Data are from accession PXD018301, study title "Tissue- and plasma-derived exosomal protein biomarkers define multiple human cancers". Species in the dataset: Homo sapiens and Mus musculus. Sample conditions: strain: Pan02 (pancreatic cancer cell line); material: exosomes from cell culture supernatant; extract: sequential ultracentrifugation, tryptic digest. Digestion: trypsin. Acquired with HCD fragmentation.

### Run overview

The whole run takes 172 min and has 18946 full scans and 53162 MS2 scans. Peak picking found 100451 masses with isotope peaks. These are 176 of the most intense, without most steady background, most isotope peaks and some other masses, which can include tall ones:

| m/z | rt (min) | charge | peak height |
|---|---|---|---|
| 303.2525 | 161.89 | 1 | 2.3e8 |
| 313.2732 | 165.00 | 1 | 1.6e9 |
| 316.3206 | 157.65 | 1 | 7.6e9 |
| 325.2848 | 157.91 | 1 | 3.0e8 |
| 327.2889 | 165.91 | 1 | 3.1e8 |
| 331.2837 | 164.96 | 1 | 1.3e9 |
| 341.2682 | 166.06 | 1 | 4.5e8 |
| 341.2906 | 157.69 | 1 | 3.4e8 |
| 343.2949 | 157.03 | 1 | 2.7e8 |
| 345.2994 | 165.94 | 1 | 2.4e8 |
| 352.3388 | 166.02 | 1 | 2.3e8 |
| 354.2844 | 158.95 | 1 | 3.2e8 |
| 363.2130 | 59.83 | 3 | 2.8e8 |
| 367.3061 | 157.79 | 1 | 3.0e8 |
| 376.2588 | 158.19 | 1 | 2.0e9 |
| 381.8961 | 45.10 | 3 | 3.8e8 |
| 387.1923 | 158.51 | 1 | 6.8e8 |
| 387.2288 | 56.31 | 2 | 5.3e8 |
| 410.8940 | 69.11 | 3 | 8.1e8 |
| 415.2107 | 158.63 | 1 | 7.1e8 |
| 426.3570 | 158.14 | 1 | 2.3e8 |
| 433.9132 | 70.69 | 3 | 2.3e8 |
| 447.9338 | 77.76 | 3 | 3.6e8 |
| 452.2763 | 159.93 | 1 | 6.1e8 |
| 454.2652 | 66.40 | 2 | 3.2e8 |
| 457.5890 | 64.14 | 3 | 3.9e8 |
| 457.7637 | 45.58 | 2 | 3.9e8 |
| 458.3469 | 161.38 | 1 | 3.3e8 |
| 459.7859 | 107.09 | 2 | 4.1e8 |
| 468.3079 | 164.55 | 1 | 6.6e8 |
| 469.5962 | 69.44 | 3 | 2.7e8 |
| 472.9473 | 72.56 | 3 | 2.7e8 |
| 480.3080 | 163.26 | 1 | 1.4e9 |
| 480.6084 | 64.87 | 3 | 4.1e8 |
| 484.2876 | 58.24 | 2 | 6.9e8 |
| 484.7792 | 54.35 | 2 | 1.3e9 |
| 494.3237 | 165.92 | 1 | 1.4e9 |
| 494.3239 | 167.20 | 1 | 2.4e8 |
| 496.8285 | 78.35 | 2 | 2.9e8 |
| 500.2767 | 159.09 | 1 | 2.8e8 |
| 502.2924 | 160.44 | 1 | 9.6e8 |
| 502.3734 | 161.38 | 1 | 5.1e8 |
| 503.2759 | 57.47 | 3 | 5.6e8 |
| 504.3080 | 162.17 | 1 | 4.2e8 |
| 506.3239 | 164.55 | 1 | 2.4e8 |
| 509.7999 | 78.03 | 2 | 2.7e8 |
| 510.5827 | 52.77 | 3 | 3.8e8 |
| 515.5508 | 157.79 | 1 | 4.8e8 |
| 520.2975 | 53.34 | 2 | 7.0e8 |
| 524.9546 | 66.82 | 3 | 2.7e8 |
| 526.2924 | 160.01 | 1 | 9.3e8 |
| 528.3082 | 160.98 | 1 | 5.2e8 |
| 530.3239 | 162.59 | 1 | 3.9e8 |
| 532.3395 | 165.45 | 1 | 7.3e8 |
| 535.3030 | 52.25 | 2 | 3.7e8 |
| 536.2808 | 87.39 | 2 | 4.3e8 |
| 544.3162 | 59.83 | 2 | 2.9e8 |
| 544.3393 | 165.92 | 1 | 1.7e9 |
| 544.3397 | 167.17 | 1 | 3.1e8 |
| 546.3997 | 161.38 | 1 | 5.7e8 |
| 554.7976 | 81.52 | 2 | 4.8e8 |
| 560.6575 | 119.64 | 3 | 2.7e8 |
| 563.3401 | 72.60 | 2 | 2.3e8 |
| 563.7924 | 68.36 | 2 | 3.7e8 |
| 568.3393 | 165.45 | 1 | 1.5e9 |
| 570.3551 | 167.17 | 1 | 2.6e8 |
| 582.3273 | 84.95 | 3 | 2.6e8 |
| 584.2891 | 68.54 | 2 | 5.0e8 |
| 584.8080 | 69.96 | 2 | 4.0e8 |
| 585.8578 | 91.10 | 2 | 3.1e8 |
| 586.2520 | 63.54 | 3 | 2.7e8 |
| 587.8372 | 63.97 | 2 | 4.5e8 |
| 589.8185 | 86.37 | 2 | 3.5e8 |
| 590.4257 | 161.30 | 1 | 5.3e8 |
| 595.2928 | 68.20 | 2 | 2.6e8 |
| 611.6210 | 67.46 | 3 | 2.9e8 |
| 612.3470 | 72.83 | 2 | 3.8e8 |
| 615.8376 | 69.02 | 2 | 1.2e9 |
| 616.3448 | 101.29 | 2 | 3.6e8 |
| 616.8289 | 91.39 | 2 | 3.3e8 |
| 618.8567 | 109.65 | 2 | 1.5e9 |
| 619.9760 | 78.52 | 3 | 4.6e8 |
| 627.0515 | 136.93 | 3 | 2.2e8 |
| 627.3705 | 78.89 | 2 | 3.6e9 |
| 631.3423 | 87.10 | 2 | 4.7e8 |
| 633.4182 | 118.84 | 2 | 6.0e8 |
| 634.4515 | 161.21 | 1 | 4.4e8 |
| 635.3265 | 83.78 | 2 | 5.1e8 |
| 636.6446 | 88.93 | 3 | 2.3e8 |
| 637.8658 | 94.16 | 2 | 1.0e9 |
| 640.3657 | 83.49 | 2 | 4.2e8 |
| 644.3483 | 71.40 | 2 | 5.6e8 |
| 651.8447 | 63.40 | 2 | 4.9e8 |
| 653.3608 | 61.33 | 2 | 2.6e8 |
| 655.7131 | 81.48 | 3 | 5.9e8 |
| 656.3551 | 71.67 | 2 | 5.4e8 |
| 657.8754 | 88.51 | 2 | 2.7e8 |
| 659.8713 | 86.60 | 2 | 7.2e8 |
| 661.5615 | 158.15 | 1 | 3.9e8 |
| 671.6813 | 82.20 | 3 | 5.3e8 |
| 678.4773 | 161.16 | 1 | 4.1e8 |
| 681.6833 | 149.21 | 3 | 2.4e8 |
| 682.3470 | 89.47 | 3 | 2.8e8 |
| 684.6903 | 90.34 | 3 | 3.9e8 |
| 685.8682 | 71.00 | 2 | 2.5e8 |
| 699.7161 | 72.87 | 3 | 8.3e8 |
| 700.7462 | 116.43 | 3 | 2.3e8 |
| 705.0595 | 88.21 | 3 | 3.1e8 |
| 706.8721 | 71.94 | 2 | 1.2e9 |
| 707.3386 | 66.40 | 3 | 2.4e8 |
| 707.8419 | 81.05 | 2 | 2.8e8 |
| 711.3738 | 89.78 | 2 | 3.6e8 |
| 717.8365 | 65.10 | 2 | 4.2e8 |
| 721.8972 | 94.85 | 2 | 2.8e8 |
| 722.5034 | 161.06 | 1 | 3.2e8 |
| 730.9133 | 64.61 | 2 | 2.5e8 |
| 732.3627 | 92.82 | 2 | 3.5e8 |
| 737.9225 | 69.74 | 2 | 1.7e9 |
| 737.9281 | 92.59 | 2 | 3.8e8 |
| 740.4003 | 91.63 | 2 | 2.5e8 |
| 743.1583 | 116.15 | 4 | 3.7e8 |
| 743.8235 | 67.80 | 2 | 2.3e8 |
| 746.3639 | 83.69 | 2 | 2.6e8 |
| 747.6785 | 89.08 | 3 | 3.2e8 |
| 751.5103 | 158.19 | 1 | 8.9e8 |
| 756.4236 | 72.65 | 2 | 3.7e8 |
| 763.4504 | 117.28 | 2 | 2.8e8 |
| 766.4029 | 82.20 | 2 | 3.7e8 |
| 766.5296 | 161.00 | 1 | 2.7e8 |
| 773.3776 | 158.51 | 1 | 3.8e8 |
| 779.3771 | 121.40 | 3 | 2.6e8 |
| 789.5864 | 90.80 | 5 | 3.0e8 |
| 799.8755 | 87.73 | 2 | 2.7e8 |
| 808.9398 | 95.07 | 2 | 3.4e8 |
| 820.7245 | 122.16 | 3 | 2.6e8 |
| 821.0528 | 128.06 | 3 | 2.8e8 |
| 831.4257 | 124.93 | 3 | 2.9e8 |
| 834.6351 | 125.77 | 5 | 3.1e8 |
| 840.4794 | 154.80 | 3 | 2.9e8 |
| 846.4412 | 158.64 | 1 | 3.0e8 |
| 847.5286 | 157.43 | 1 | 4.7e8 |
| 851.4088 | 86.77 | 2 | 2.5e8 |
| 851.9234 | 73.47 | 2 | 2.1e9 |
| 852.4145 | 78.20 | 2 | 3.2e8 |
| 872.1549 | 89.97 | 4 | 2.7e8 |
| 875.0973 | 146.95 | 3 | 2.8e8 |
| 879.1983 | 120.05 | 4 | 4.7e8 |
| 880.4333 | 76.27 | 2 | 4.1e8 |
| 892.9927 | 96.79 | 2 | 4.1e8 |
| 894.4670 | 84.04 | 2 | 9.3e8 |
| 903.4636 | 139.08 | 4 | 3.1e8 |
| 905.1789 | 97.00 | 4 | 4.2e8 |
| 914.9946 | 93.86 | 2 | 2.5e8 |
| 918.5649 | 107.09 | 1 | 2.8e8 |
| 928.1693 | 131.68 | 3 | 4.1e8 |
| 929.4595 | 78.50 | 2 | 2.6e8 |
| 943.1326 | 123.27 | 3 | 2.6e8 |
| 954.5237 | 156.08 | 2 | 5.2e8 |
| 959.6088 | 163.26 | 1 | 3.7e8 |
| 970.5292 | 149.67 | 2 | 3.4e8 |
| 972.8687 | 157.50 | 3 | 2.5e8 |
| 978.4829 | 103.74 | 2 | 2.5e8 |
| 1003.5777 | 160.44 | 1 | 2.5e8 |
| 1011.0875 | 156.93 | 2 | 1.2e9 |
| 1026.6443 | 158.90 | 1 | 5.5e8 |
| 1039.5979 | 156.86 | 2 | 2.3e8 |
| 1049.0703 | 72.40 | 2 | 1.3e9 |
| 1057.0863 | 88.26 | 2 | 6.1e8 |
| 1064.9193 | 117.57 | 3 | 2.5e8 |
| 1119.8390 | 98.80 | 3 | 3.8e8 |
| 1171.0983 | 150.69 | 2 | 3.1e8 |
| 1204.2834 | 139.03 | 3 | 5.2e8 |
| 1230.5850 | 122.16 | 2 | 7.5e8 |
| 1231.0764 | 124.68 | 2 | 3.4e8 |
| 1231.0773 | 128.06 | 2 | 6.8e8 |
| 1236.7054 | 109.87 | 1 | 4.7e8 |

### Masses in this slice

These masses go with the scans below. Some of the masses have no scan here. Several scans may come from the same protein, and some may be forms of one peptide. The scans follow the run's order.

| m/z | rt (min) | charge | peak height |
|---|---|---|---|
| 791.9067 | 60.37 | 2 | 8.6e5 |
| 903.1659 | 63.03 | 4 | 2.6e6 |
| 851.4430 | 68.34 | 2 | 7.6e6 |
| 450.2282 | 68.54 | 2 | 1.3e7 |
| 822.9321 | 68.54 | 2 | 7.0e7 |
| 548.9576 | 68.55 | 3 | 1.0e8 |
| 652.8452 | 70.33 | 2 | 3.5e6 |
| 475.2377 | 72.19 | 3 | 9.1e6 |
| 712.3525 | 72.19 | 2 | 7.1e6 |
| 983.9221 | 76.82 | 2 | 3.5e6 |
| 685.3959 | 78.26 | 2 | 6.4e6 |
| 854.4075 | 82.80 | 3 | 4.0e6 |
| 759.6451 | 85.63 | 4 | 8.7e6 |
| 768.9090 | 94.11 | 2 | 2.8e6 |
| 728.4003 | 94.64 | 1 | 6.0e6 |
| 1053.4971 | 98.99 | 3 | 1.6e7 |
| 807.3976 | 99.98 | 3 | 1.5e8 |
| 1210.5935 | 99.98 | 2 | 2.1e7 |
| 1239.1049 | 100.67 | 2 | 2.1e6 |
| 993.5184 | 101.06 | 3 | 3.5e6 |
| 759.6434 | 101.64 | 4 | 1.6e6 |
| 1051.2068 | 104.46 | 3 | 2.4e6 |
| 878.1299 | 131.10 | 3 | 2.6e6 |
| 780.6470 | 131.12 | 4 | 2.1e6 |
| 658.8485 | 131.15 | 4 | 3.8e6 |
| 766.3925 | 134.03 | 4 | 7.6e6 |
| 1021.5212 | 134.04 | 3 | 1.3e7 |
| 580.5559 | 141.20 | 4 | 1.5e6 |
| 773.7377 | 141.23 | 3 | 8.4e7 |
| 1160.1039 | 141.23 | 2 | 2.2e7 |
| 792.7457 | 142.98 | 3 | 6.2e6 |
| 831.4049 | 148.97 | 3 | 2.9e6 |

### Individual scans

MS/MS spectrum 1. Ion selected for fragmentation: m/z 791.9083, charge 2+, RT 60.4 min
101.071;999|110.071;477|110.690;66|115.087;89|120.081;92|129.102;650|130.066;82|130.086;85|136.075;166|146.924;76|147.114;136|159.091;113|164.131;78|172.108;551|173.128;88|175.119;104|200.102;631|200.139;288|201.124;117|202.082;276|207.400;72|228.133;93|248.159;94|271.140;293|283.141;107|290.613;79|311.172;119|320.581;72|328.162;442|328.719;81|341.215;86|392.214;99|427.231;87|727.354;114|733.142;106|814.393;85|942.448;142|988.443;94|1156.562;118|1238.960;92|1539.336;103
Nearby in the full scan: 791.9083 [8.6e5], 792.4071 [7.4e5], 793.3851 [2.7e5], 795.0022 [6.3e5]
Peak identities: 147.114 -> y1+ | 248.159 -> y2+ | 727.354 -> y7+ | 814.393 -> y8+ | 942.448 -> y9+ | 1156.562 -> y11+ | 200.102 -> b2+ | 328.162 -> b3+ | 427.231 -> b4+ | 129.102 -> y1-H2O+ | 130.086 -> y1-NH3+ | 101.071 -> a1+ | 172.108 -> a2+ | 173.128 -> internal-VT-CO | 200.139 -> internal-QV-CO | 201.124 -> internal-VT | 228.133 -> internal-QV | 120.081 -> F immonium
Top hit: [+57.0215]-AAQVTIQSSGTFSTK
Reliability: 75%

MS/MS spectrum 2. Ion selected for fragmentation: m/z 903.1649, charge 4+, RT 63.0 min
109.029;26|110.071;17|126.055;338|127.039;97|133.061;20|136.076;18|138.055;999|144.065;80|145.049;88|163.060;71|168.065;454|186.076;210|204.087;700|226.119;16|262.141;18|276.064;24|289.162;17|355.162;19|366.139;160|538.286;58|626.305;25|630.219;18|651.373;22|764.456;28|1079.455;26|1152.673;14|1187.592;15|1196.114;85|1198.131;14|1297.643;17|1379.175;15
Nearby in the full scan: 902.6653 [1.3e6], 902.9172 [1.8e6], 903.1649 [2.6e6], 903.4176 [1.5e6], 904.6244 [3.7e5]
Peak identities: 262.141 -> y2+ | 538.286 -> y4+ | 651.373 -> y5+ | 764.456 -> y6+ | 138.055 -> oxonium HexNAc fragment | 144.065 -> oxonium HexNAc fragment | 168.065 -> oxonium HexNAc-2H2O | 186.076 -> oxonium HexNAc-H2O | 204.087 -> oxonium HexNAc | 366.139 -> oxonium HexHexNAc | 1196.114 -> Y1++ | 1297.643 -> Y2++ | 110.071 -> H immonium | 136.076 -> Y immonium
Top hit: SN[+1419.5022]VSRTEVSNNHVLIYLDK selected as M+2
Reliability: 90%

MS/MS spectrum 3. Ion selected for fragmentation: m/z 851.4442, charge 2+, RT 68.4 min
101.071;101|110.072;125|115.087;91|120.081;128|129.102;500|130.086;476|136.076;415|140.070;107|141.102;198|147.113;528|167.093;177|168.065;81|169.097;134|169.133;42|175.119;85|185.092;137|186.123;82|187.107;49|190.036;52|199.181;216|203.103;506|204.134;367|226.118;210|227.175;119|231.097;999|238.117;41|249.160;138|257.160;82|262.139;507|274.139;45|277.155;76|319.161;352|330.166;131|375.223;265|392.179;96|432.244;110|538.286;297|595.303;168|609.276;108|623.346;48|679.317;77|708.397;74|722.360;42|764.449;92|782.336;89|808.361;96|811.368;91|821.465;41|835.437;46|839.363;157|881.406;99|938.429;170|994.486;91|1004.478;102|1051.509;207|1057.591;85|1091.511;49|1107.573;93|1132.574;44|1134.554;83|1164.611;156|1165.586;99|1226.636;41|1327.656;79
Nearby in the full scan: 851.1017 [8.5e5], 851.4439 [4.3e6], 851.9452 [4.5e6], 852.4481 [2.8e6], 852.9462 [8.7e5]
Peak identities: -
Top hit: no reliable match

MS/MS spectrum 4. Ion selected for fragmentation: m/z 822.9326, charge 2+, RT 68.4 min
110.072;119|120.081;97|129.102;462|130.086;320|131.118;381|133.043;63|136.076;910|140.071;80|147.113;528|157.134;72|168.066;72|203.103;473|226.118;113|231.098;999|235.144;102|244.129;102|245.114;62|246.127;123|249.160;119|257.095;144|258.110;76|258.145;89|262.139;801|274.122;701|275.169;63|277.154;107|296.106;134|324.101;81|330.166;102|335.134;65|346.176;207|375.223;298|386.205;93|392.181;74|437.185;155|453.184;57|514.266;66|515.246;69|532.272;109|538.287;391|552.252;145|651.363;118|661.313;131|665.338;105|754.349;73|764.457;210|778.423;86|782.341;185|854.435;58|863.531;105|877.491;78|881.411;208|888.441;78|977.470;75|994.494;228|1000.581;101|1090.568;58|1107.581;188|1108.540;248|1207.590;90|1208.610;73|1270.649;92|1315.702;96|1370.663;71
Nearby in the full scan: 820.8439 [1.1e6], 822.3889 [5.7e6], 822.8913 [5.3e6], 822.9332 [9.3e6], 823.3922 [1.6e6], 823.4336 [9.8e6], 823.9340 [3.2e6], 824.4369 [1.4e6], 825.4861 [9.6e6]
Peak identities: 147.113 -> y1+ | 262.139 -> y2+ | 375.223 -> y3+ | 538.287 -> y4+ | 764.457 -> y6+ | 863.531 -> y7+ | 1000.581 -> y8+ | 1315.702 -> y11+ | 231.098 -> b2+ | 330.166 -> b3+ | 782.341 -> b7+ | 881.411 -> b8+ | 994.494 -> b9+ | 1107.581 -> b10+ | 1270.649 -> b11+ | 129.102 -> y1-H2O+ | 130.086 -> y1-NH3+ | 244.129 -> y2-H2O+ | 245.114 -> y2-NH3+ | 977.470 -> b9-NH3+ | 203.103 -> a2+ | 754.349 -> a7+ | 249.160 -> internal-IY-CO | 277.154 -> internal-IY | 392.181 -> internal-YLD | 453.184 -> internal-SNNH | 110.072 -> H immonium | 136.076 -> Y immonium
Top hit: TEVSNNHVLIYLDK
Reliability: 99%
Probable co-eluting peptide: LC[+57.0215]YVGYNIEQEQK/2 at m/z 822.38, with 274.122 -> b2+ | 275.169 -> y2+ | 437.185 -> b3+ | 532.272 -> y4+ | 661.313 -> y5+ | 888.441 -> y7+ | 1207.590 -> y10+ | 1370.663 -> y11+

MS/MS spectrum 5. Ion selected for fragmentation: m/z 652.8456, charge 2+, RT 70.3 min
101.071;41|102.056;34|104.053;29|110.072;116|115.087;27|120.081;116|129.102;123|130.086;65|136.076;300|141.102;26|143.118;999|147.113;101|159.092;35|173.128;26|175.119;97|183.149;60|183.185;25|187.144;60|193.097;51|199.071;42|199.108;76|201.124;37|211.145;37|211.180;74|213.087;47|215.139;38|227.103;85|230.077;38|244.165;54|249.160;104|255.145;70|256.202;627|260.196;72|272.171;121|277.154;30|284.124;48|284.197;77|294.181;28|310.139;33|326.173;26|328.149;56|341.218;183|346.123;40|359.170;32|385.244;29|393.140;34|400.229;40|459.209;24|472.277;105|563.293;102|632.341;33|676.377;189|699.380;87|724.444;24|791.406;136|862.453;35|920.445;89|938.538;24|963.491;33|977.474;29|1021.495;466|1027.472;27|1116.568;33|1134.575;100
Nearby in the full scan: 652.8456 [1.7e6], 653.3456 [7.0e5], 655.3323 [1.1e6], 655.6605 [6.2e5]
Peak identities: 175.119 -> y1+ | 272.171 -> y2+ | 400.229 -> y3+ | 563.293 -> y4+ | 676.377 -> y5+ | 791.406 -> y6+ | 920.445 -> y7+ | 1021.495 -> y8+ | 1134.575 -> y9+ | 284.197 -> b2+ | 385.244 -> b3+ | 255.145 -> y2-NH3+ | 1116.568 -> y9-H2O+ | 143.118 -> a1+ | 256.202 -> a2+ | 187.144 -> internal-LT-CO | 215.139 -> internal-LT | 249.160 -> internal-IY-CO | 277.154 -> internal-IY | 346.123 -> internal-TED | 459.209 -> internal-LTED | 101.071 -> Q immonium | 102.056 -> E immonium | 136.076 -> Y immonium
Top hit: [+57.0215]-LLTEDIYQPR
Reliability: 85%

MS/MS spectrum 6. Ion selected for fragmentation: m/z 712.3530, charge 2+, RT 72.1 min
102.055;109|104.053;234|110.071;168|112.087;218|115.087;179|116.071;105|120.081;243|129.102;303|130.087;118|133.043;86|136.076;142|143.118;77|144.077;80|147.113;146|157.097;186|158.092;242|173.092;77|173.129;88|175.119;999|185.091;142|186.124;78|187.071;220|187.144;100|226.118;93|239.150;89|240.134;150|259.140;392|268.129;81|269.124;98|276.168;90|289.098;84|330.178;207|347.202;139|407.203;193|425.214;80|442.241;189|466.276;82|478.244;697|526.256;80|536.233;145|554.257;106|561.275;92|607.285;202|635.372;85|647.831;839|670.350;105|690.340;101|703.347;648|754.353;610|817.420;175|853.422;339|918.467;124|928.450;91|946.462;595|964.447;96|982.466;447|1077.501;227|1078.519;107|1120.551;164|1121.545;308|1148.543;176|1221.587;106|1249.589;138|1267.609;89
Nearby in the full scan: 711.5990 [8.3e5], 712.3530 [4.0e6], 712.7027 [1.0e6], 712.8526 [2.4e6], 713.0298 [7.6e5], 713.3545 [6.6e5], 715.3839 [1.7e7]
Peak identities: 175.119 -> y1+ | 276.168 -> y2+ | 347.202 -> y3+ | 478.244 -> y4+ | 607.285 -> y5+ | 754.353 -> y6+ | 853.422 -> y7+ | 982.466 -> y8+ | 647.831 -> y11++ | 187.071 -> b2+ | 442.241 -> b4+ | 670.350 -> b6+ | 817.420 -> b7+ | 946.462 -> b8+ | 1077.501 -> b9+ | 1148.543 -> b10+ | 1249.589 -> b11+ | 158.092 -> y1-NH3+ | 259.140 -> y2-NH3+ | 330.178 -> y3-NH3+ | 964.447 -> y8-H2O+ | 1120.551 -> y9-H2O+ | 1121.545 -> y9-NH3+ | 561.275 -> y9-NH3++ | 268.129 -> b3-H2O+ | 425.214 -> b4-NH3+ | 554.257 -> b5-NH3+ | 928.450 -> b8-H2O+ | 102.055 -> a1+ | 918.467 -> a8+ | 1221.587 -> a11+ | 703.347 -> prec-H2O++ | 129.102 -> internal-GV-CO | 157.097 -> internal-GV | 173.092 -> internal-AT | 104.053 -> M immonium | 112.087 -> R-NH3 immonium | 120.081 -> F immonium
Top hit: EGVREVFEMATR
Reliability: 99%

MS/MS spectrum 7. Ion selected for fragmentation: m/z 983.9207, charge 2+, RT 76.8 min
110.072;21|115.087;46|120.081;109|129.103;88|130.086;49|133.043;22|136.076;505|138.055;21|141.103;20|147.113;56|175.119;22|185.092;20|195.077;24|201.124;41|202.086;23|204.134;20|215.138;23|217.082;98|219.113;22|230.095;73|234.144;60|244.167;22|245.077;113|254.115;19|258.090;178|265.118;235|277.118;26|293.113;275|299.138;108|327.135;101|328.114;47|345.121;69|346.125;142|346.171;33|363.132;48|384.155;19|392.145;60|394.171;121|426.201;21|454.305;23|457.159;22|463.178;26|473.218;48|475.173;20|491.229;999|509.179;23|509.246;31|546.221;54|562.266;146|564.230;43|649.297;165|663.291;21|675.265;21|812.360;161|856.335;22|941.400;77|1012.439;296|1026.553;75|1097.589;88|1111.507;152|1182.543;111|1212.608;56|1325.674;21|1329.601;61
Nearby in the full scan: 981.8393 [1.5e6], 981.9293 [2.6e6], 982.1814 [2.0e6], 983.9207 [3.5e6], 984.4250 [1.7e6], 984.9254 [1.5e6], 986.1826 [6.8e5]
Peak identities: 147.113 -> y1+ | 234.144 -> y2+ | 394.171 -> y3+ | 491.229 -> y4+ | 562.266 -> y5+ | 649.297 -> y6+ | 812.360 -> y7+ | 941.400 -> y8+ | 1012.439 -> y9+ | 1111.507 -> y10+ | 1182.543 -> y11+ | 1329.601 -> y12+ | 293.113 -> b2+ | 856.335 -> b7+ | 129.103 -> y1-H2O+ | 130.086 -> y1-NH3+ | 473.218 -> y4-H2O+ | 265.118 -> a2+ | 217.082 -> internal-TD | 219.113 -> internal-FA | 230.095 -> internal-PC[+57.0215]-CO | 245.077 -> internal-DE | 258.090 -> internal-PC[+57.0215] | 277.118 -> internal-EF | 328.114 -> internal-ETD-H2O | 345.121 -> internal-PC[+57.0215]S | 346.125 -> internal-ETD | 392.145 -> internal-DEF | 463.178 -> internal-DEFA | 120.081 -> F immonium | 133.043 -> C(cam) immonium | 136.076 -> Y immonium
Top hit: YETDEFAVAEYSAPC[+57.0215]SK
Reliability: 99%

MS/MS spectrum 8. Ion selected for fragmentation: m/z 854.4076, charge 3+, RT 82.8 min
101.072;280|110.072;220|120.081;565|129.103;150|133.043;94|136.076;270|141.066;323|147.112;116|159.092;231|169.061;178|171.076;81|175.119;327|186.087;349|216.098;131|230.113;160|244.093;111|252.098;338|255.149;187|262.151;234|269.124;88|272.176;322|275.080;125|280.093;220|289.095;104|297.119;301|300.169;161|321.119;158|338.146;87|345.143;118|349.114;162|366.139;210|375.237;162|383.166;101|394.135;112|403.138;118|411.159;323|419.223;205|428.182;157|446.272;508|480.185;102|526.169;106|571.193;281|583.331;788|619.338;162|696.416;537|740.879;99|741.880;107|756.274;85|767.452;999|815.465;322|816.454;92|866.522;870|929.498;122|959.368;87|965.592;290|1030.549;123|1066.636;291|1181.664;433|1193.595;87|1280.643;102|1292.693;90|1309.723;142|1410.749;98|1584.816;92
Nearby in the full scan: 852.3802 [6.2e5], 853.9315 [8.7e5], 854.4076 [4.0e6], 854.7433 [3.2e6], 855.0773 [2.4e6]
Peak identities: 175.119 -> y1+ | 262.151 -> y2+ | 375.237 -> y3+ | 446.272 -> y4+ | 583.331 -> y5+ | 696.416 -> y6+ | 767.452 -> y7+ | 866.522 -> y8+ | 965.592 -> y9+ | 1066.636 -> y10+ | 1181.664 -> y11+ | 1309.723 -> y12+ | 186.087 -> b1+ | 1292.693 -> y12-NH3+ | 297.119 -> b2-NH3+ | 411.159 -> b3-NH3+ | 571.193 -> b4-NH3+ | 756.274 -> b6-NH3+ | 216.098 -> internal-QD-CO | 230.113 -> internal-TQ | 244.093 -> internal-QD | 275.080 -> internal-NC[+57.0215] | 289.095 -> internal-C[+57.0215]Q | 345.143 -> internal-TQD | 403.138 -> internal-QNC[+57.0215] | 101.072 -> Q immonium | 110.072 -> H immonium | 120.081 -> F immonium | 133.043 -> C(cam) immonium
Top hit: [+57.0215]-QQNC[+57.0215]QGGFSSTQDTVVALHALSR
Reliability: 75%

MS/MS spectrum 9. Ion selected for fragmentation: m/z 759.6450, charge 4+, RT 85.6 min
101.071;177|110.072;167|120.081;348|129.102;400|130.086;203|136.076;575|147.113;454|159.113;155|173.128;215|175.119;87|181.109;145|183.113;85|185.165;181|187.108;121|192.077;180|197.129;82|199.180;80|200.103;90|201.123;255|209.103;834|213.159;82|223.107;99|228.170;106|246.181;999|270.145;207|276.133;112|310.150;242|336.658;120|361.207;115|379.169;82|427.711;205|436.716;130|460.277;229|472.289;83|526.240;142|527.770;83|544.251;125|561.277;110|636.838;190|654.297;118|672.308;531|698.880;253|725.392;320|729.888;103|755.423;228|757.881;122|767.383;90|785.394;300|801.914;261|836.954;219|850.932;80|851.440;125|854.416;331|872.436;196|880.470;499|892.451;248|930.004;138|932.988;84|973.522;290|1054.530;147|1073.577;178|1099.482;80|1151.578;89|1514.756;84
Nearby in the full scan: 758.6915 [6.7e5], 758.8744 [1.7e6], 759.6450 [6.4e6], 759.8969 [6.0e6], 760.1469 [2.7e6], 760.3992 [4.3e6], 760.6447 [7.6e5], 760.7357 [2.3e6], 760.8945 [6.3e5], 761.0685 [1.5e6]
Peak identities: 147.113 -> y1+ | 246.181 -> y2+ | 361.207 -> y3+ | 181.109 -> y3++ | 460.277 -> y4+ | 932.988 -> y17++ | 880.470 -> y24+++ | 209.103 -> b2+ | 310.150 -> b3+ | 544.251 -> b5+ | 672.308 -> b6+ | 336.658 -> b6++ | 785.394 -> b7+ | 436.716 -> b8++ | 892.451 -> b25+++ | 129.102 -> y1-H2O+ | 130.086 -> y1-NH3+ | 228.170 -> y2-H2O+ | 1073.577 -> y20-H2O++ | 379.169 -> b4-H2O+ | 526.240 -> b5-H2O+ | 654.297 -> b6-H2O+ | 767.383 -> b7-H2O+ | 854.416 -> b8-H2O+ | 427.711 -> b8-H2O++ | 1054.530 -> b10-H2O+ | 527.770 -> b10-H2O++ | 159.113 -> internal-SV-CO | 173.128 -> internal-IS-CO | 183.113 -> internal-IS-H2O | 185.165 -> internal-IV-CO | 187.108 -> internal-SV | 201.123 -> internal-IS | 213.159 -> internal-IV | 276.133 -> internal-FQ | 101.071 -> Q immonium | 110.072 -> H immonium | 120.081 -> F immonium | 136.076 -> Y immonium
Top hit: AHTSFQISLSVSYIGSRPASNM[+57.0215]AIVDVK
Reliability: 35%

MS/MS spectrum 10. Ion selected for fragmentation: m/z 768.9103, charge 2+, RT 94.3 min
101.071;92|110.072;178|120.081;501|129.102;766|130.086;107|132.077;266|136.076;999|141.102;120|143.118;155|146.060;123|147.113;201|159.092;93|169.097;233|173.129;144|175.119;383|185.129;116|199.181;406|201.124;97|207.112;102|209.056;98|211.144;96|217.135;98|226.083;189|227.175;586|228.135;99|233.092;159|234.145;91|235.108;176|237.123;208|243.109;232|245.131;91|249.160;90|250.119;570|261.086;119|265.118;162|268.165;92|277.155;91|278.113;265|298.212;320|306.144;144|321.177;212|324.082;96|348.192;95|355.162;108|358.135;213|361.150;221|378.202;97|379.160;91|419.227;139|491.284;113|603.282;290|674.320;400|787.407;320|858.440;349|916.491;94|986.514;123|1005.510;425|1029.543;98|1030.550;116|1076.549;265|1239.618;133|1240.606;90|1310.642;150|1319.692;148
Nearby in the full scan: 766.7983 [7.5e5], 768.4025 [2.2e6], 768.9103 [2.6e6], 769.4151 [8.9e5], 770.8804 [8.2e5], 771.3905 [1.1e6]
Peak identities: 175.119 -> y1+ | 603.282 -> y5+ | 674.320 -> y6+ | 787.407 -> y7+ | 858.440 -> y8+ | 1005.510 -> y9+ | 1076.549 -> y10+ | 1239.618 -> y11+ | 1310.642 -> y12+ | 227.175 -> b2+ | 298.212 -> b3+ | 199.181 -> a2+ | 185.129 -> internal-LA | 207.112 -> internal-AY-CO | 235.108 -> internal-AY | 243.109 -> internal-NQ | 306.144 -> internal-AYA | 348.192 -> internal-LAY | 419.227 -> internal-LAYA | 101.071 -> Q immonium | 120.081 -> F immonium | 136.076 -> Y immonium
Top hit: LLAYAFALAGNQER
Reliability: 99%

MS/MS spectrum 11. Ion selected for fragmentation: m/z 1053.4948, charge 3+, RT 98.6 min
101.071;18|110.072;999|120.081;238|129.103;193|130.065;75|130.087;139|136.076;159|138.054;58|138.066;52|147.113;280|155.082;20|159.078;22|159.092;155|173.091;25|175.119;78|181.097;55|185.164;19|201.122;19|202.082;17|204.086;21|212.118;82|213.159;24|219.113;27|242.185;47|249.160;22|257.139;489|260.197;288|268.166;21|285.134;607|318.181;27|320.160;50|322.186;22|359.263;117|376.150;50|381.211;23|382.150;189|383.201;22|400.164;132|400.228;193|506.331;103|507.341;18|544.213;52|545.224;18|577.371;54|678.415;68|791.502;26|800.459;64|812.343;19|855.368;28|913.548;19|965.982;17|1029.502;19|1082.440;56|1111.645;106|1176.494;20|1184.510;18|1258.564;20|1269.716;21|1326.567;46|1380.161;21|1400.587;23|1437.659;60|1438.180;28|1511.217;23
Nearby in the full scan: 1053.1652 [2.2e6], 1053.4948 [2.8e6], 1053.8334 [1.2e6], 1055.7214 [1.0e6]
Peak identities: 147.113 -> y1+ | 260.197 -> y2+ | 359.263 -> y3+ | 506.331 -> y4+ | 577.371 -> y5+ | 678.415 -> y6+ | 791.502 -> y7+ | 965.982 -> y17++ | 1380.161 -> y25++ | 1437.659 -> y26++ | 1511.217 -> y27++ | 285.134 -> b2+ | 400.164 -> b3+ | 544.213 -> b5+ | 1184.510 -> b21++ | 1400.587 -> b25++ | 129.103 -> y1-H2O+ | 130.087 -> y1-NH3+ | 242.185 -> y2-H2O+ | 382.150 -> b3-H2O+ | 1082.440 -> b20-H2O++ | 257.139 -> a2+ | 155.082 -> internal-TA-H2O | 173.091 -> internal-TA | 185.164 -> internal-VL-CO | 213.159 -> internal-VL | 219.113 -> internal-AF | 318.181 -> internal-AFV | 320.160 -> internal-TAF | 110.072 -> H immonium | 120.081 -> F immonium | 136.076 -> Y immonium | 159.092 -> W immonium
Top hit: HFDGSYSTFGEHRGN[+0.9840]SEGNTWLTAFVLK
Reliability: 40%
Close rivals: HFDGSYSTFGEHRGNSEGN[+0.9840]TWLTAFVLK 35%; HFDGSYSTFGEHRGNSEGNTWLTAFVLK selected as M+1 5%

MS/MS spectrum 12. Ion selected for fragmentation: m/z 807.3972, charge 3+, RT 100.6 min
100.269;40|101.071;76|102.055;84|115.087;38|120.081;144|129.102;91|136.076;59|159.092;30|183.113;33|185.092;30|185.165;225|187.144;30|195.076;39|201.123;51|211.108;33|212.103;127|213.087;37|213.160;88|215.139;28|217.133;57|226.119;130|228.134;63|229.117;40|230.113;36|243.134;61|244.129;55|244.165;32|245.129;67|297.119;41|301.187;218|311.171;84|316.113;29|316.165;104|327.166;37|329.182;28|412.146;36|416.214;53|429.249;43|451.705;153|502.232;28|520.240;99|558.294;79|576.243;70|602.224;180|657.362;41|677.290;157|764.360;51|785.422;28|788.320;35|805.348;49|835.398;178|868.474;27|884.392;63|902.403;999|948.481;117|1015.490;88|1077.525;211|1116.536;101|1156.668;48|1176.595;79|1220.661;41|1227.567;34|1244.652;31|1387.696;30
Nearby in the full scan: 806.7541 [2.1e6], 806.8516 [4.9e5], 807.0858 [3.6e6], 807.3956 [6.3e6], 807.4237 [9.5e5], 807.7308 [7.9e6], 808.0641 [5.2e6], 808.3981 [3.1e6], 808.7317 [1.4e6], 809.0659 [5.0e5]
Peak identities: 244.165 -> y2+ | 301.187 -> y3+ | 416.214 -> y4+ | 576.243 -> y5+ | 677.290 -> y6+ | 805.348 -> y7+ | 902.403 -> y8+ | 451.705 -> y8++ | 1015.490 -> y9+ | 1116.536 -> y10+ | 244.129 -> b2+ | 520.240 -> b4+ | 764.360 -> b6+ | 835.398 -> b7+ | 948.481 -> b8+ | 1077.525 -> b9+ | 1176.595 -> b10+ | 129.102 -> y1-H2O+ | 788.320 -> y7-NH3+ | 884.392 -> y8-H2O+ | 1227.567 -> y11-NH3+ | 226.119 -> b2-H2O+ | 502.232 -> b4-H2O+ | 1387.696 -> b12-H2O+ | 187.144 -> internal-TL-CO | 201.123 -> internal-EV-CO | 211.108 -> internal-EV-H2O | 212.103 -> internal-QT-H2O | 215.139 -> internal-TL | 217.133 -> internal-FP-CO | 228.134 -> internal-VQ | 229.117 -> internal-EV | 230.113 -> internal-QT | 243.134 -> internal-LE | 245.129 -> internal-FP | 311.171 -> internal-VQT-H2O | 316.165 -> internal-PFA | 327.166 -> internal-PQT | 329.182 -> internal-VQT | 429.249 -> internal-PFAL | 558.294 -> internal-PFALE | 602.224 -> internal-PQTC[+57.0215]D | 657.362 -> internal-PFALEV | 101.071 -> Q immonium | 102.055 -> E immonium | 120.081 -> F immonium
Top hit: KDEFPFALEVQTLPQTC[+57.0215]DGPK
Reliability: 99%

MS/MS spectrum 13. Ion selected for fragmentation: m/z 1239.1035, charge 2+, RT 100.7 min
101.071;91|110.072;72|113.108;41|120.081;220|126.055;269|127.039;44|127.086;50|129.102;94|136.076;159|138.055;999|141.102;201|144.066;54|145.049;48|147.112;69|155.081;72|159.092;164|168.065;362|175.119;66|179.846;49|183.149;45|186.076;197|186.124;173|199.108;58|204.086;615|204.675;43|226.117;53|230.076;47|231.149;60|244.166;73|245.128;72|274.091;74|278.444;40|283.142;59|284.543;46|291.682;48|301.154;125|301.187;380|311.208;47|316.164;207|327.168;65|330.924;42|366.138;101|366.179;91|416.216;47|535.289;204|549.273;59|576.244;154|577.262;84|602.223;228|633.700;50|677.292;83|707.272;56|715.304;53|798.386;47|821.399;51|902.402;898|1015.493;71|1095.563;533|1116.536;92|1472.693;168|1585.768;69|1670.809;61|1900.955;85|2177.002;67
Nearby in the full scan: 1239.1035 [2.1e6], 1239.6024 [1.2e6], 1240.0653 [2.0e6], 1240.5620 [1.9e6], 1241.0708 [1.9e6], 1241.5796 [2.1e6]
Compared with scan 12, the neutral mass is about 57.02 Da heavier. Shared peaks include that scan's y2+, y3+, y4+, y5+, y6+, y8+, y9+ and y10+. Shifted by that mass: scan 12's b2+ to 301.154, b4+ to 577.262.
Peak identities: 147.112 -> y1+ | 244.166 -> y2+ | 301.187 -> y3+ | 416.216 -> y4+ | 576.244 -> y5+ | 677.292 -> y6+ | 902.402 -> y8+ | 1015.493 -> y9+ | 1116.536 -> y10+ | 1472.693 -> y13+ | 1585.768 -> y14+ | 1900.955 -> y17+ | 301.154 -> b2+ | 577.262 -> b4+ | 2177.002 -> b18+ | 129.102 -> y1-H2O+ | 283.142 -> b2-H2O+ | 316.164 -> internal-PFA | 327.168 -> internal-PQT | 602.223 -> internal-PQTC[+57.0215]D | 101.071 -> Q immonium | 120.081 -> F immonium
Top hit: K[+57.0215]DEFPFALEVQTLPQTC[+57.0215]DGPK
Reliability: 60%
Close rivals: [+57.0215]-KDEFPFALEVQTLPQTC[+57.0215]DGPK 25%

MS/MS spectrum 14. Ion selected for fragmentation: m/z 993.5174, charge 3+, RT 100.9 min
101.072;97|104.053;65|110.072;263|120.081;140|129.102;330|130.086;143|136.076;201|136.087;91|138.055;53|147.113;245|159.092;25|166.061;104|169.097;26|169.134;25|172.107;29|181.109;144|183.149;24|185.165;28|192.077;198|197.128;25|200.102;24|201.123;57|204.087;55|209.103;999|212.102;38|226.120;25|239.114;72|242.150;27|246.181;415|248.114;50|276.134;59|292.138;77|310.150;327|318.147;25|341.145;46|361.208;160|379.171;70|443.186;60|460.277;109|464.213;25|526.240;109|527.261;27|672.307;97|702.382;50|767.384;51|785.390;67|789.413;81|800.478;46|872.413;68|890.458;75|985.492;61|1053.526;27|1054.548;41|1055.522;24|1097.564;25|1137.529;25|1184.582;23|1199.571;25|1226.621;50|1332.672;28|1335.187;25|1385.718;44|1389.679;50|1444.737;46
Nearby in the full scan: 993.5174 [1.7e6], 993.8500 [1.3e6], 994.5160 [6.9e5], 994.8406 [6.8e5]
Peak identities: 147.113 -> y1+ | 246.181 -> y2+ | 361.208 -> y3+ | 181.109 -> y3++ | 460.277 -> y4+ | 1444.737 -> y14+ | 1097.564 -> y21++ | 1335.187 -> y25++ | 1385.718 -> y26++ | 209.103 -> b2+ | 310.150 -> b3+ | 672.307 -> b6+ | 785.390 -> b7+ | 872.413 -> b8+ | 985.492 -> b9+ | 129.102 -> y1-H2O+ | 130.086 -> y1-NH3+ | 292.138 -> b3-H2O+ | 379.171 -> b4-H2O+ | 526.240 -> b5-H2O+ | 767.384 -> b7-H2O+ | 1054.548 -> b10-H2O+ | 1055.522 -> b10-NH3+ | 169.097 -> internal-PA | 201.123 -> internal-IS | 239.114 -> internal-HT | 242.150 -> internal-QI | 276.134 -> internal-FQ | 464.213 -> internal-TSFQ | 101.072 -> Q immonium | 104.053 -> M immonium | 110.072 -> H immonium | 120.081 -> F immonium | 136.076 -> Y immonium
Top hit: AHTSFQISLSVSYIGSRPASNMAIVDVK
Reliability: 90%

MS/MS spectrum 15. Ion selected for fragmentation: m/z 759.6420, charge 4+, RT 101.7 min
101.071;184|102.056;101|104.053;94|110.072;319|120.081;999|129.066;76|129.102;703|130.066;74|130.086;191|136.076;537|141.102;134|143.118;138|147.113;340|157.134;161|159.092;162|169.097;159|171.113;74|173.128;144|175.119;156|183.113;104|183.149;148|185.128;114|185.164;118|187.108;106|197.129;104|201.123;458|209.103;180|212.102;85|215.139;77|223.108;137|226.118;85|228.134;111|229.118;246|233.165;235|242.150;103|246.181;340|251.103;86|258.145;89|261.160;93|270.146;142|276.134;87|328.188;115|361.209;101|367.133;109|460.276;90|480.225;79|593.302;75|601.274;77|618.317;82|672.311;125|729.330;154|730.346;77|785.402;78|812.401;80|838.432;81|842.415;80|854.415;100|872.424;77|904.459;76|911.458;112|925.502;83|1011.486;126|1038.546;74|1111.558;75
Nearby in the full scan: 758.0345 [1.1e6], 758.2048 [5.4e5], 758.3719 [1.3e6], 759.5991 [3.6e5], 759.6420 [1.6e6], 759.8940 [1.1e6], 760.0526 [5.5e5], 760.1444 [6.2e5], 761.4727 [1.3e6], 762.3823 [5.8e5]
Peak identities: -
Top hit: not identified

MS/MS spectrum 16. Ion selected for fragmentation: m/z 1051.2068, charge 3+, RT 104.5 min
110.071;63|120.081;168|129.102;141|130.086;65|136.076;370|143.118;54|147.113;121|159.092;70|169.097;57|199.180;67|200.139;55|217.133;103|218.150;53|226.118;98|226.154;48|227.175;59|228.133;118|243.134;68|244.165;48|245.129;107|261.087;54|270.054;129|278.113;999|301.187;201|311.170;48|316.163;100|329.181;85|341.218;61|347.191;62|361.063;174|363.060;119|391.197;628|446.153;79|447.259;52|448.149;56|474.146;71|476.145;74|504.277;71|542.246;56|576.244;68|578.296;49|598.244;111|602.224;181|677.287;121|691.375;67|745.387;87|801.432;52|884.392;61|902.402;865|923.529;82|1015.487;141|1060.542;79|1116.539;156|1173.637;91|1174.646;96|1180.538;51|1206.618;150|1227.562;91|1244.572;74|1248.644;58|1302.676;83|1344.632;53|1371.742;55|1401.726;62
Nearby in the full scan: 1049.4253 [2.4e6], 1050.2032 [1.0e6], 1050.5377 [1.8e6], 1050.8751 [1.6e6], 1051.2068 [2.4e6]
Peak identities: 147.113 -> y1+ | 244.165 -> y2+ | 301.187 -> y3+ | 576.244 -> y5+ | 677.287 -> y6+ | 902.402 -> y8+ | 1015.487 -> y9+ | 1116.539 -> y10+ | 278.113 -> b2+ | 391.197 -> b3+ | 504.277 -> b4+ | 129.102 -> y1-H2O+ | 130.086 -> y1-NH3+ | 226.154 -> y2-H2O+ | 884.392 -> y8-H2O+ | 1227.562 -> y11-NH3+ | 261.087 -> b2-NH3+ | 199.180 -> internal-IL-CO | 200.139 -> internal-NI-CO | 217.133 -> internal-FP-CO | 226.118 -> internal-PQ | 227.175 -> internal-IL | 228.133 -> internal-NI | 243.134 -> internal-LE | 245.129 -> internal-FP | 311.170 -> internal-VQT-H2O | 316.163 -> internal-PFA | 329.181 -> internal-VQT | 341.218 -> internal-NIL | 602.224 -> internal-PQTC[+57.0215]D | 745.387 -> internal-PKKDEF | 120.081 -> F immonium | 136.076 -> Y immonium
Top hit: YNILPKKDEFPFALEVQTLPQTC[+57.0215]DGPK selected as M+3
Reliability: 98%

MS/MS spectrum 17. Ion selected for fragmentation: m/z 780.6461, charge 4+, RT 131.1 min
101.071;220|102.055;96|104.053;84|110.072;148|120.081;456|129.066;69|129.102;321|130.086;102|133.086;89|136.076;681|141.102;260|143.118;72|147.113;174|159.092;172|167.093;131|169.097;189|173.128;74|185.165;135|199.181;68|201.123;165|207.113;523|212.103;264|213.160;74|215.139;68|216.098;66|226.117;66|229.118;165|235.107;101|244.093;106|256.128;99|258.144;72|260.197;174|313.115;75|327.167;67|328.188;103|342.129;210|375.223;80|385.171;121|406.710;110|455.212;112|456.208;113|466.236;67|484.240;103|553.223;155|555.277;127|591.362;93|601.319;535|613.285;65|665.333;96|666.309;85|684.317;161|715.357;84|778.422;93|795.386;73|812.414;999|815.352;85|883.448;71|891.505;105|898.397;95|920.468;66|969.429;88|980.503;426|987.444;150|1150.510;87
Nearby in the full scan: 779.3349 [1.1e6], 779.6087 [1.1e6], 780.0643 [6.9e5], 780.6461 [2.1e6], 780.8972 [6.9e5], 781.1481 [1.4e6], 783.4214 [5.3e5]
Peak identities: -
Top hit: no reliable match

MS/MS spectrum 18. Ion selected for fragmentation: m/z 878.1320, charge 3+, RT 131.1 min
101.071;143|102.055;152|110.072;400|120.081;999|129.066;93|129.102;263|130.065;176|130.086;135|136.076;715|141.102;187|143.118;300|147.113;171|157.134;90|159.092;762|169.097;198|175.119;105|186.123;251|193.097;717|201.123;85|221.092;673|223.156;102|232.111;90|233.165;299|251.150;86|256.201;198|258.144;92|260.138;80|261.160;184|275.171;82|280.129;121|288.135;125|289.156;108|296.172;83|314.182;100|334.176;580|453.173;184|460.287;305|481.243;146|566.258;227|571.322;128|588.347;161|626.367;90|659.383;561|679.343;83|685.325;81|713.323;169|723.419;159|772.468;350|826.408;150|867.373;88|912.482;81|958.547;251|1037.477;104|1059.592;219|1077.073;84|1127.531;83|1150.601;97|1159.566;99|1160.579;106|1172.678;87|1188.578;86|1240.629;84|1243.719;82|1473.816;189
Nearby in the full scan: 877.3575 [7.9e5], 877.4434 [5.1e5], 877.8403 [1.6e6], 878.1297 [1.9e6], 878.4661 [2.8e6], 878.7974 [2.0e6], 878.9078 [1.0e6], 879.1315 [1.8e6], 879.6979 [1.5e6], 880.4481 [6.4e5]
Peak identities: 147.113 -> y1+ | 275.171 -> y2+ | 460.287 -> y3+ | 588.347 -> y4+ | 659.383 -> y5+ | 772.468 -> y6+ | 958.547 -> y7+ | 1059.592 -> y8+ | 1172.678 -> y9+ | 1243.719 -> y10+ | 1473.816 -> y12+ | 221.092 -> b2+ | 334.176 -> b3+ | 481.243 -> b4+ | 129.102 -> y1-H2O+ | 130.086 -> y1-NH3+ | 258.144 -> y2-NH3+ | 571.322 -> y4-NH3+ | 193.097 -> a2+ | 223.156 -> internal-HI-CO | 233.165 -> internal-IF-CO | 251.150 -> internal-HI | 260.138 -> internal-TW-CO | 261.160 -> internal-IF | 288.135 -> internal-TW | 314.182 -> internal-QK[+57.0215] | 453.173 -> internal-DEAH | 101.071 -> Q immonium | 102.055 -> E immonium | 110.072 -> H immonium | 120.081 -> F immonium | 136.076 -> Y immonium | 159.092 -> W immonium
Top hit: GYIFIDEAHITEALTWLAQK[+57.0215]QK
Reliability: 90%

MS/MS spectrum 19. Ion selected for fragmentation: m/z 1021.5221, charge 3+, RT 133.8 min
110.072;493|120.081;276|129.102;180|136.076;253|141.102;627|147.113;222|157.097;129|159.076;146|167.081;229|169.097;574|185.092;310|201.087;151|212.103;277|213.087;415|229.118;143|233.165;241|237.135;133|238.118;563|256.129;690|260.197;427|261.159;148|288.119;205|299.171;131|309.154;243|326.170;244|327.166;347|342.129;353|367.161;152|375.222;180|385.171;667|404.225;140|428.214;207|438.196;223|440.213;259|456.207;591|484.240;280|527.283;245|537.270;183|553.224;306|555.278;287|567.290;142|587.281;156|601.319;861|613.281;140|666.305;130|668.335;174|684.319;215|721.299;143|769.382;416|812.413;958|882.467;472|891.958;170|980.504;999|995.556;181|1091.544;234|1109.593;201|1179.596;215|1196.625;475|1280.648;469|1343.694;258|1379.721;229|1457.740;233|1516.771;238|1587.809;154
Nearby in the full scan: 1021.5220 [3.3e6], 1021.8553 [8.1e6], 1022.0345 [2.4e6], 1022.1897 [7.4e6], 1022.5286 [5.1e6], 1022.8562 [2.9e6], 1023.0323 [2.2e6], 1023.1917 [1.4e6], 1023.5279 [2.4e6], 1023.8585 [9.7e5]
Peak identities: 147.113 -> y1+ | 260.197 -> y2+ | 375.222 -> y3+ | 601.319 -> y5+ | 812.413 -> y7+ | 980.504 -> y9+ | 1179.596 -> y11+ | 1280.648 -> y12+ | 1379.721 -> y13+ | 1516.771 -> y14+ | 1587.809 -> y15+ | 169.097 -> b2+ | 256.129 -> b3+ | 327.166 -> b4+ | 456.207 -> b5+ | 555.278 -> b6+ | 684.319 -> b7+ | 891.958 -> b17++ | 129.102 -> y1-H2O+ | 1091.544 -> y10-NH3+ | 238.118 -> b3-H2O+ | 309.154 -> b4-H2O+ | 438.196 -> b5-H2O+ | 537.270 -> b6-H2O+ | 666.305 -> b7-H2O+ | 1457.740 -> b14-H2O+ | 141.102 -> a2+ | 299.171 -> a4+ | 428.214 -> a5+ | 527.283 -> a6+ | 157.097 -> internal-PS-CO | 159.076 -> internal-SA | 167.081 -> internal-PS-H2O | 185.092 -> internal-PS | 201.087 -> internal-AE | 212.103 -> internal-PN | 229.118 -> internal-EV | 237.135 -> internal-HV | 288.119 -> internal-SAE | 342.129 -> internal-PED | 385.171 -> internal-PSAE | 484.240 -> internal-PSAEV | 553.224 -> internal-PNPED | 613.281 -> internal-PSAEVE | 110.072 -> H immonium | 136.076 -> Y immonium
Top hit: APSAEVEMTAYVILAHVTAQPAPNPEDLK
Reliability: 99%

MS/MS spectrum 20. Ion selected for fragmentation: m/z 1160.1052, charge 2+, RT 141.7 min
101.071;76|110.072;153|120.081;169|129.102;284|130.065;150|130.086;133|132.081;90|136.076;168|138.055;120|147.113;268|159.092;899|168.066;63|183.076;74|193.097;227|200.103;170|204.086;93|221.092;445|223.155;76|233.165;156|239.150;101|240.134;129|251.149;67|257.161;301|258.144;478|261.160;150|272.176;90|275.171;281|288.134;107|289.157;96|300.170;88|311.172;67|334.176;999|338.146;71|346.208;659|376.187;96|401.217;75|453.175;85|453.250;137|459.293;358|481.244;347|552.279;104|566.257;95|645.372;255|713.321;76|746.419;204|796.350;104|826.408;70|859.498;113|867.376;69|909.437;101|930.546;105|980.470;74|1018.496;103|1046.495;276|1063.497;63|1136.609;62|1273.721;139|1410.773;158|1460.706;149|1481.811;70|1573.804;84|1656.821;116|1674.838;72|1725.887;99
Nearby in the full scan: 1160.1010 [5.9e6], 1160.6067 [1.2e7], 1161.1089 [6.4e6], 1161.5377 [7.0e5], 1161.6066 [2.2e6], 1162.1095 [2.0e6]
Relative to scan 18, the neutral mass is about 313.18 Da lighter. Recurring here: scan 18's b2+, b3+, b4+, y1+ and y2+. Shifted by that mass: that scan's y5+ to 346.208 (y3+ here), y6+ to 459.293 (y4+ here), y7+ to 645.372 (y5+ here), y8+ to 746.419 (y6+ here), y9+ to 859.498 (y7+ here).
Peak identities: 147.113 -> y1+ | 275.171 -> y2+ | 346.208 -> y3+ | 459.293 -> y4+ | 645.372 -> y5+ | 746.419 -> y6+ | 859.498 -> y7+ | 930.546 -> y8+ | 1273.721 -> y11+ | 1410.773 -> y12+ | 1481.811 -> y13+ | 1725.887 -> y15+ | 221.092 -> b2+ | 334.176 -> b3+ | 481.244 -> b4+ | 909.437 -> b8+ | 1046.495 -> b9+ | 1460.706 -> b13+ | 1674.838 -> b15+ | 129.102 -> y1-H2O+ | 130.086 -> y1-NH3+ | 257.161 -> y2-H2O+ | 258.144 -> y2-NH3+ | 1656.821 -> b15-H2O+ | 193.097 -> a2+ | 453.250 -> a4+ | 1018.496 -> a9+ | 200.103 -> internal-AQ | 223.155 -> internal-HI-CO | 233.165 -> internal-IF-CO | 251.149 -> internal-HI | 261.160 -> internal-IF | 272.176 -> internal-WL-CO | 288.134 -> internal-TW | 300.170 -> internal-WL | 338.146 -> internal-EAH | 376.187 -> internal-FID | 401.217 -> internal-LTW | 453.175 -> internal-DEAH | 101.071 -> Q immonium | 110.072 -> H immonium | 120.081 -> F immonium | 136.076 -> Y immonium | 159.092 -> W immonium
Top hit: GYIFIDEAHITEALTWLAQK
Reliability: 99%

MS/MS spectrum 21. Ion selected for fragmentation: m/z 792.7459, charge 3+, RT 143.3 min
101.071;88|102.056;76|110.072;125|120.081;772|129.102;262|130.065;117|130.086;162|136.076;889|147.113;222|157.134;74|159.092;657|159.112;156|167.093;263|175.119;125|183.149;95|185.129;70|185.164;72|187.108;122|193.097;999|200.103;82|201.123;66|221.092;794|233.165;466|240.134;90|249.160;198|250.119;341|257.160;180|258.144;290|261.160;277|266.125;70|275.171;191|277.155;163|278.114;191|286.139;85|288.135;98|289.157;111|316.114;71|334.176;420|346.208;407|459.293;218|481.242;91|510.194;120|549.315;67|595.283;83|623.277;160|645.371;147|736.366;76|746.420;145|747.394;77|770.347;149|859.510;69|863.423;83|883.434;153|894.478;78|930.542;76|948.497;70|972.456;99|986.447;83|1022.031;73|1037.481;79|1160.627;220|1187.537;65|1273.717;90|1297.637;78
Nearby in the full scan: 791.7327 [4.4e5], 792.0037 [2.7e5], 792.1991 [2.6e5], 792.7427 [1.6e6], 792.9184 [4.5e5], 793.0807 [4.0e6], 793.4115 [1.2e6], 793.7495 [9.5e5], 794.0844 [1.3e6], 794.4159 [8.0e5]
Peak identities: 147.113 -> y1+ | 275.171 -> y2+ | 346.208 -> y3+ | 459.293 -> y4+ | 645.371 -> y5+ | 746.420 -> y6+ | 859.510 -> y7+ | 930.542 -> y8+ | 1160.627 -> y10+ | 1273.717 -> y11+ | 948.497 -> y16++ | 1022.031 -> y17++ | 221.092 -> b2+ | 334.176 -> b3+ | 481.242 -> b4+ | 129.102 -> y1-H2O+ | 130.086 -> y1-NH3+ | 257.160 -> y2-H2O+ | 258.144 -> y2-NH3+ | 883.434 -> y15-NH3++ | 193.097 -> a2+ | 157.134 -> internal-AL-CO | 185.129 -> internal-AL | 200.103 -> internal-AQ | 233.165 -> internal-IF-CO | 249.160 -> internal-YI-CO | 261.160 -> internal-IF | 266.125 -> internal-AH[+57.0215] | 277.155 -> internal-YI | 288.135 -> internal-TW | 316.114 -> internal-DEA | 510.194 -> internal-DEAH[+57.0215] | 101.071 -> Q immonium | 102.056 -> E immonium | 110.072 -> H immonium | 120.081 -> F immonium | 136.076 -> Y immonium | 159.092 -> W immonium
Top hit: GYIFIDEAH[+57.0215]ITEALTWLAQK
Reliability: 40%
Close rivals: GYIFIDE[+57.0215]AHITEALTWLAQK 15%; GYIFID[+57.0215]EAHITEALTWLAQK 15%

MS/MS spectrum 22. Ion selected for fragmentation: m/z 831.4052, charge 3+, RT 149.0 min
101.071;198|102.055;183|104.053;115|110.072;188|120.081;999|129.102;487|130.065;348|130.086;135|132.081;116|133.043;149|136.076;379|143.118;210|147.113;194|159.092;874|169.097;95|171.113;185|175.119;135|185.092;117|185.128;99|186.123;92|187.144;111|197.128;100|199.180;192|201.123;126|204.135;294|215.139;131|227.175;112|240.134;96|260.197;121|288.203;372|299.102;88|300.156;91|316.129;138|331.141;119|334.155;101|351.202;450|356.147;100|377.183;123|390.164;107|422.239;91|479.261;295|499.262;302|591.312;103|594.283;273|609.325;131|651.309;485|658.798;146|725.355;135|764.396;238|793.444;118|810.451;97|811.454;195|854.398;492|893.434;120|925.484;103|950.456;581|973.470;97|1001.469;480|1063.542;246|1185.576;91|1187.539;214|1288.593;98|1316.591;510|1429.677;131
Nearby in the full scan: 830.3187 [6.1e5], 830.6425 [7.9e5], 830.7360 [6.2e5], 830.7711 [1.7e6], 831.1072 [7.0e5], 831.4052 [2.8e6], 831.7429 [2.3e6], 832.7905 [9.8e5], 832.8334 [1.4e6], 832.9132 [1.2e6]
Peak identities: 147.113 -> y1+ | 204.135 -> y2+ | 351.202 -> y3+ | 422.239 -> y4+ | 479.261 -> y5+ | 240.134 -> y5++ | 594.283 -> y6+ | 651.309 -> y7+ | 764.396 -> y8+ | 893.434 -> y9+ | 950.456 -> y10+ | 1063.542 -> y11+ | 499.262 -> b4+ | 725.355 -> b6+ | 854.398 -> b7+ | 1001.469 -> b8+ | 1187.539 -> b9+ | 1316.591 -> b10+ | 658.798 -> b10++ | 1429.677 -> b11+ | 129.102 -> y1-H2O+ | 130.086 -> y1-NH3+ | 186.123 -> y2-H2O+ | 973.470 -> a8+ | 1288.593 -> a10+ | 143.118 -> internal-IG-CO | 171.113 -> internal-IG | 199.180 -> internal-II-CO | 227.175 -> internal-II | 300.156 -> internal-IGE | 316.129 -> internal-WE | 334.155 -> internal-FW | 356.147 -> internal-PEE | 102.055 -> E immonium | 120.081 -> F immonium | 159.092 -> W immonium
Top hit: RDLNPEEFWEIIGELGDGAFGK
Reliability: 99%

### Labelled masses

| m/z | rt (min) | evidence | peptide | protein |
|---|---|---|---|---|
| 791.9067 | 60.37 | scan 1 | [+57.0215]-AAQVTIQSSGTFSTK (uncertain) | A2M of Bos taurus, a contaminant, if the peptide is right |
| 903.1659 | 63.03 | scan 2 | SN[+1419.5022]VSRTEVSNNHVLIYLDK selected as M+2 | A2M of Bos taurus, a contaminant |
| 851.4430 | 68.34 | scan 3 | unlabelled | - |
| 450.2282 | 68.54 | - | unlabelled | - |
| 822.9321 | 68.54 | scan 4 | TEVSNNHVLIYLDK | A2M of Bos taurus, a contaminant |
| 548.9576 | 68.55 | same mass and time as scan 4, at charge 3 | TEVSNNHVLIYLDK | A2M of Bos taurus, a contaminant |
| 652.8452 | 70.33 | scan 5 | [+57.0215]-LLTEDIYQPR | A2M of Bos taurus, a contaminant |
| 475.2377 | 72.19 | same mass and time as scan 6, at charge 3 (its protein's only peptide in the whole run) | EGVREVFEMATR | Rhoc (rests on one peptide) |
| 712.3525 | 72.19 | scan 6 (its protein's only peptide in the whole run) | EGVREVFEMATR | Rhoc (rests on one peptide) |
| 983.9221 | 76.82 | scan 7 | YETDEFAVAEYSAPC[+57.0215]SK | A2M of Bos taurus, a contaminant |
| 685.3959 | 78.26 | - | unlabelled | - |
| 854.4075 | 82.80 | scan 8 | [+57.0215]-QQNC[+57.0215]QGGFSSTQDTVVALHALSR (uncertain) | A2M of Bos taurus, a contaminant, if the peptide is right |
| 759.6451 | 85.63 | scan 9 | AHTSFQISLSVSYIGSRPASNM[+57.0215]AIVDVK (only a guess) | A2M of Bos taurus, a contaminant, if the peptide is right |
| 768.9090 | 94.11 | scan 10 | LLAYAFALAGNQER | A2M of Bos taurus, a contaminant |
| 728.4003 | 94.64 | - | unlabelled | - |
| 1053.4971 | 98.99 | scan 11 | HFDGSYSTFGEHRGN[+0.9840]SEGNTWLTAFVLK (only a guess) | A2M of Bos taurus, a contaminant, if the peptide is right |
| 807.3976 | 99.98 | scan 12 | KDEFPFALEVQTLPQTC[+57.0215]DGPK | A2M of Bos taurus, a contaminant |
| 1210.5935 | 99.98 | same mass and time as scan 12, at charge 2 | KDEFPFALEVQTLPQTC[+57.0215]DGPK | A2M of Bos taurus, a contaminant |
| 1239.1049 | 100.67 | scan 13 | K[+57.0215]DEFPFALEVQTLPQTC[+57.0215]DGPK (site uncertain) | A2M of Bos taurus, a contaminant |
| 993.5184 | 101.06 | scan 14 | AHTSFQISLSVSYIGSRPASNMAIVDVK | A2M of Bos taurus, a contaminant |
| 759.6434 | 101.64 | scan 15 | unlabelled | - |
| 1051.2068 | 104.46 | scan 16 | YNILPKKDEFPFALEVQTLPQTC[+57.0215]DGPK selected as M+3 | A2M of Bos taurus, a contaminant |
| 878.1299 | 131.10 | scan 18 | GYIFIDEAHITEALTWLAQK[+57.0215]QK | A2M of Bos taurus, a contaminant |
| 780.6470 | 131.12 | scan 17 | unlabelled | - |
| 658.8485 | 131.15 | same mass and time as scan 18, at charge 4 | GYIFIDEAHITEALTWLAQK[+57.0215]QK | A2M of Bos taurus, a contaminant |
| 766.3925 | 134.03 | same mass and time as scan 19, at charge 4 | APSAEVEMTAYVILAHVTAQPAPNPEDLK | A2M of Bos taurus, a contaminant |
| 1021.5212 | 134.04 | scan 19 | APSAEVEMTAYVILAHVTAQPAPNPEDLK | A2M of Bos taurus, a contaminant |
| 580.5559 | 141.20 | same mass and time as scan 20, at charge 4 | GYIFIDEAHITEALTWLAQK | A2M of Bos taurus, a contaminant |
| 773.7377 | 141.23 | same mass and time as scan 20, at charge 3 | GYIFIDEAHITEALTWLAQK | A2M of Bos taurus, a contaminant |
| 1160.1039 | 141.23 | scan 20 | GYIFIDEAHITEALTWLAQK | A2M of Bos taurus, a contaminant |
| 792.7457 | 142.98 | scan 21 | GYIFIDEAH[+57.0215]ITEALTWLAQK (only a guess) | A2M of Bos taurus, a contaminant, if the peptide is right |
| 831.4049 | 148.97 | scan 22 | RDLNPEEFWEIIGELGDGAFGK | Slk |

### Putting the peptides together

- Scans 2, 4, 5, 7, 10, 12, 13, 14, 16, 18, 19 and 20: 11 peptides of Alpha-2-macroglobulin (A2M, Q7SIH1, Bos taurus), a common contaminant. These scans cover residues 1091-1112, 1186-1199, 1228-1266, 1367-1421, 1439-1457 and 1489-1505 of its 1510 residues. Scans 1, 8, 9, 11 and 21 may belong here too.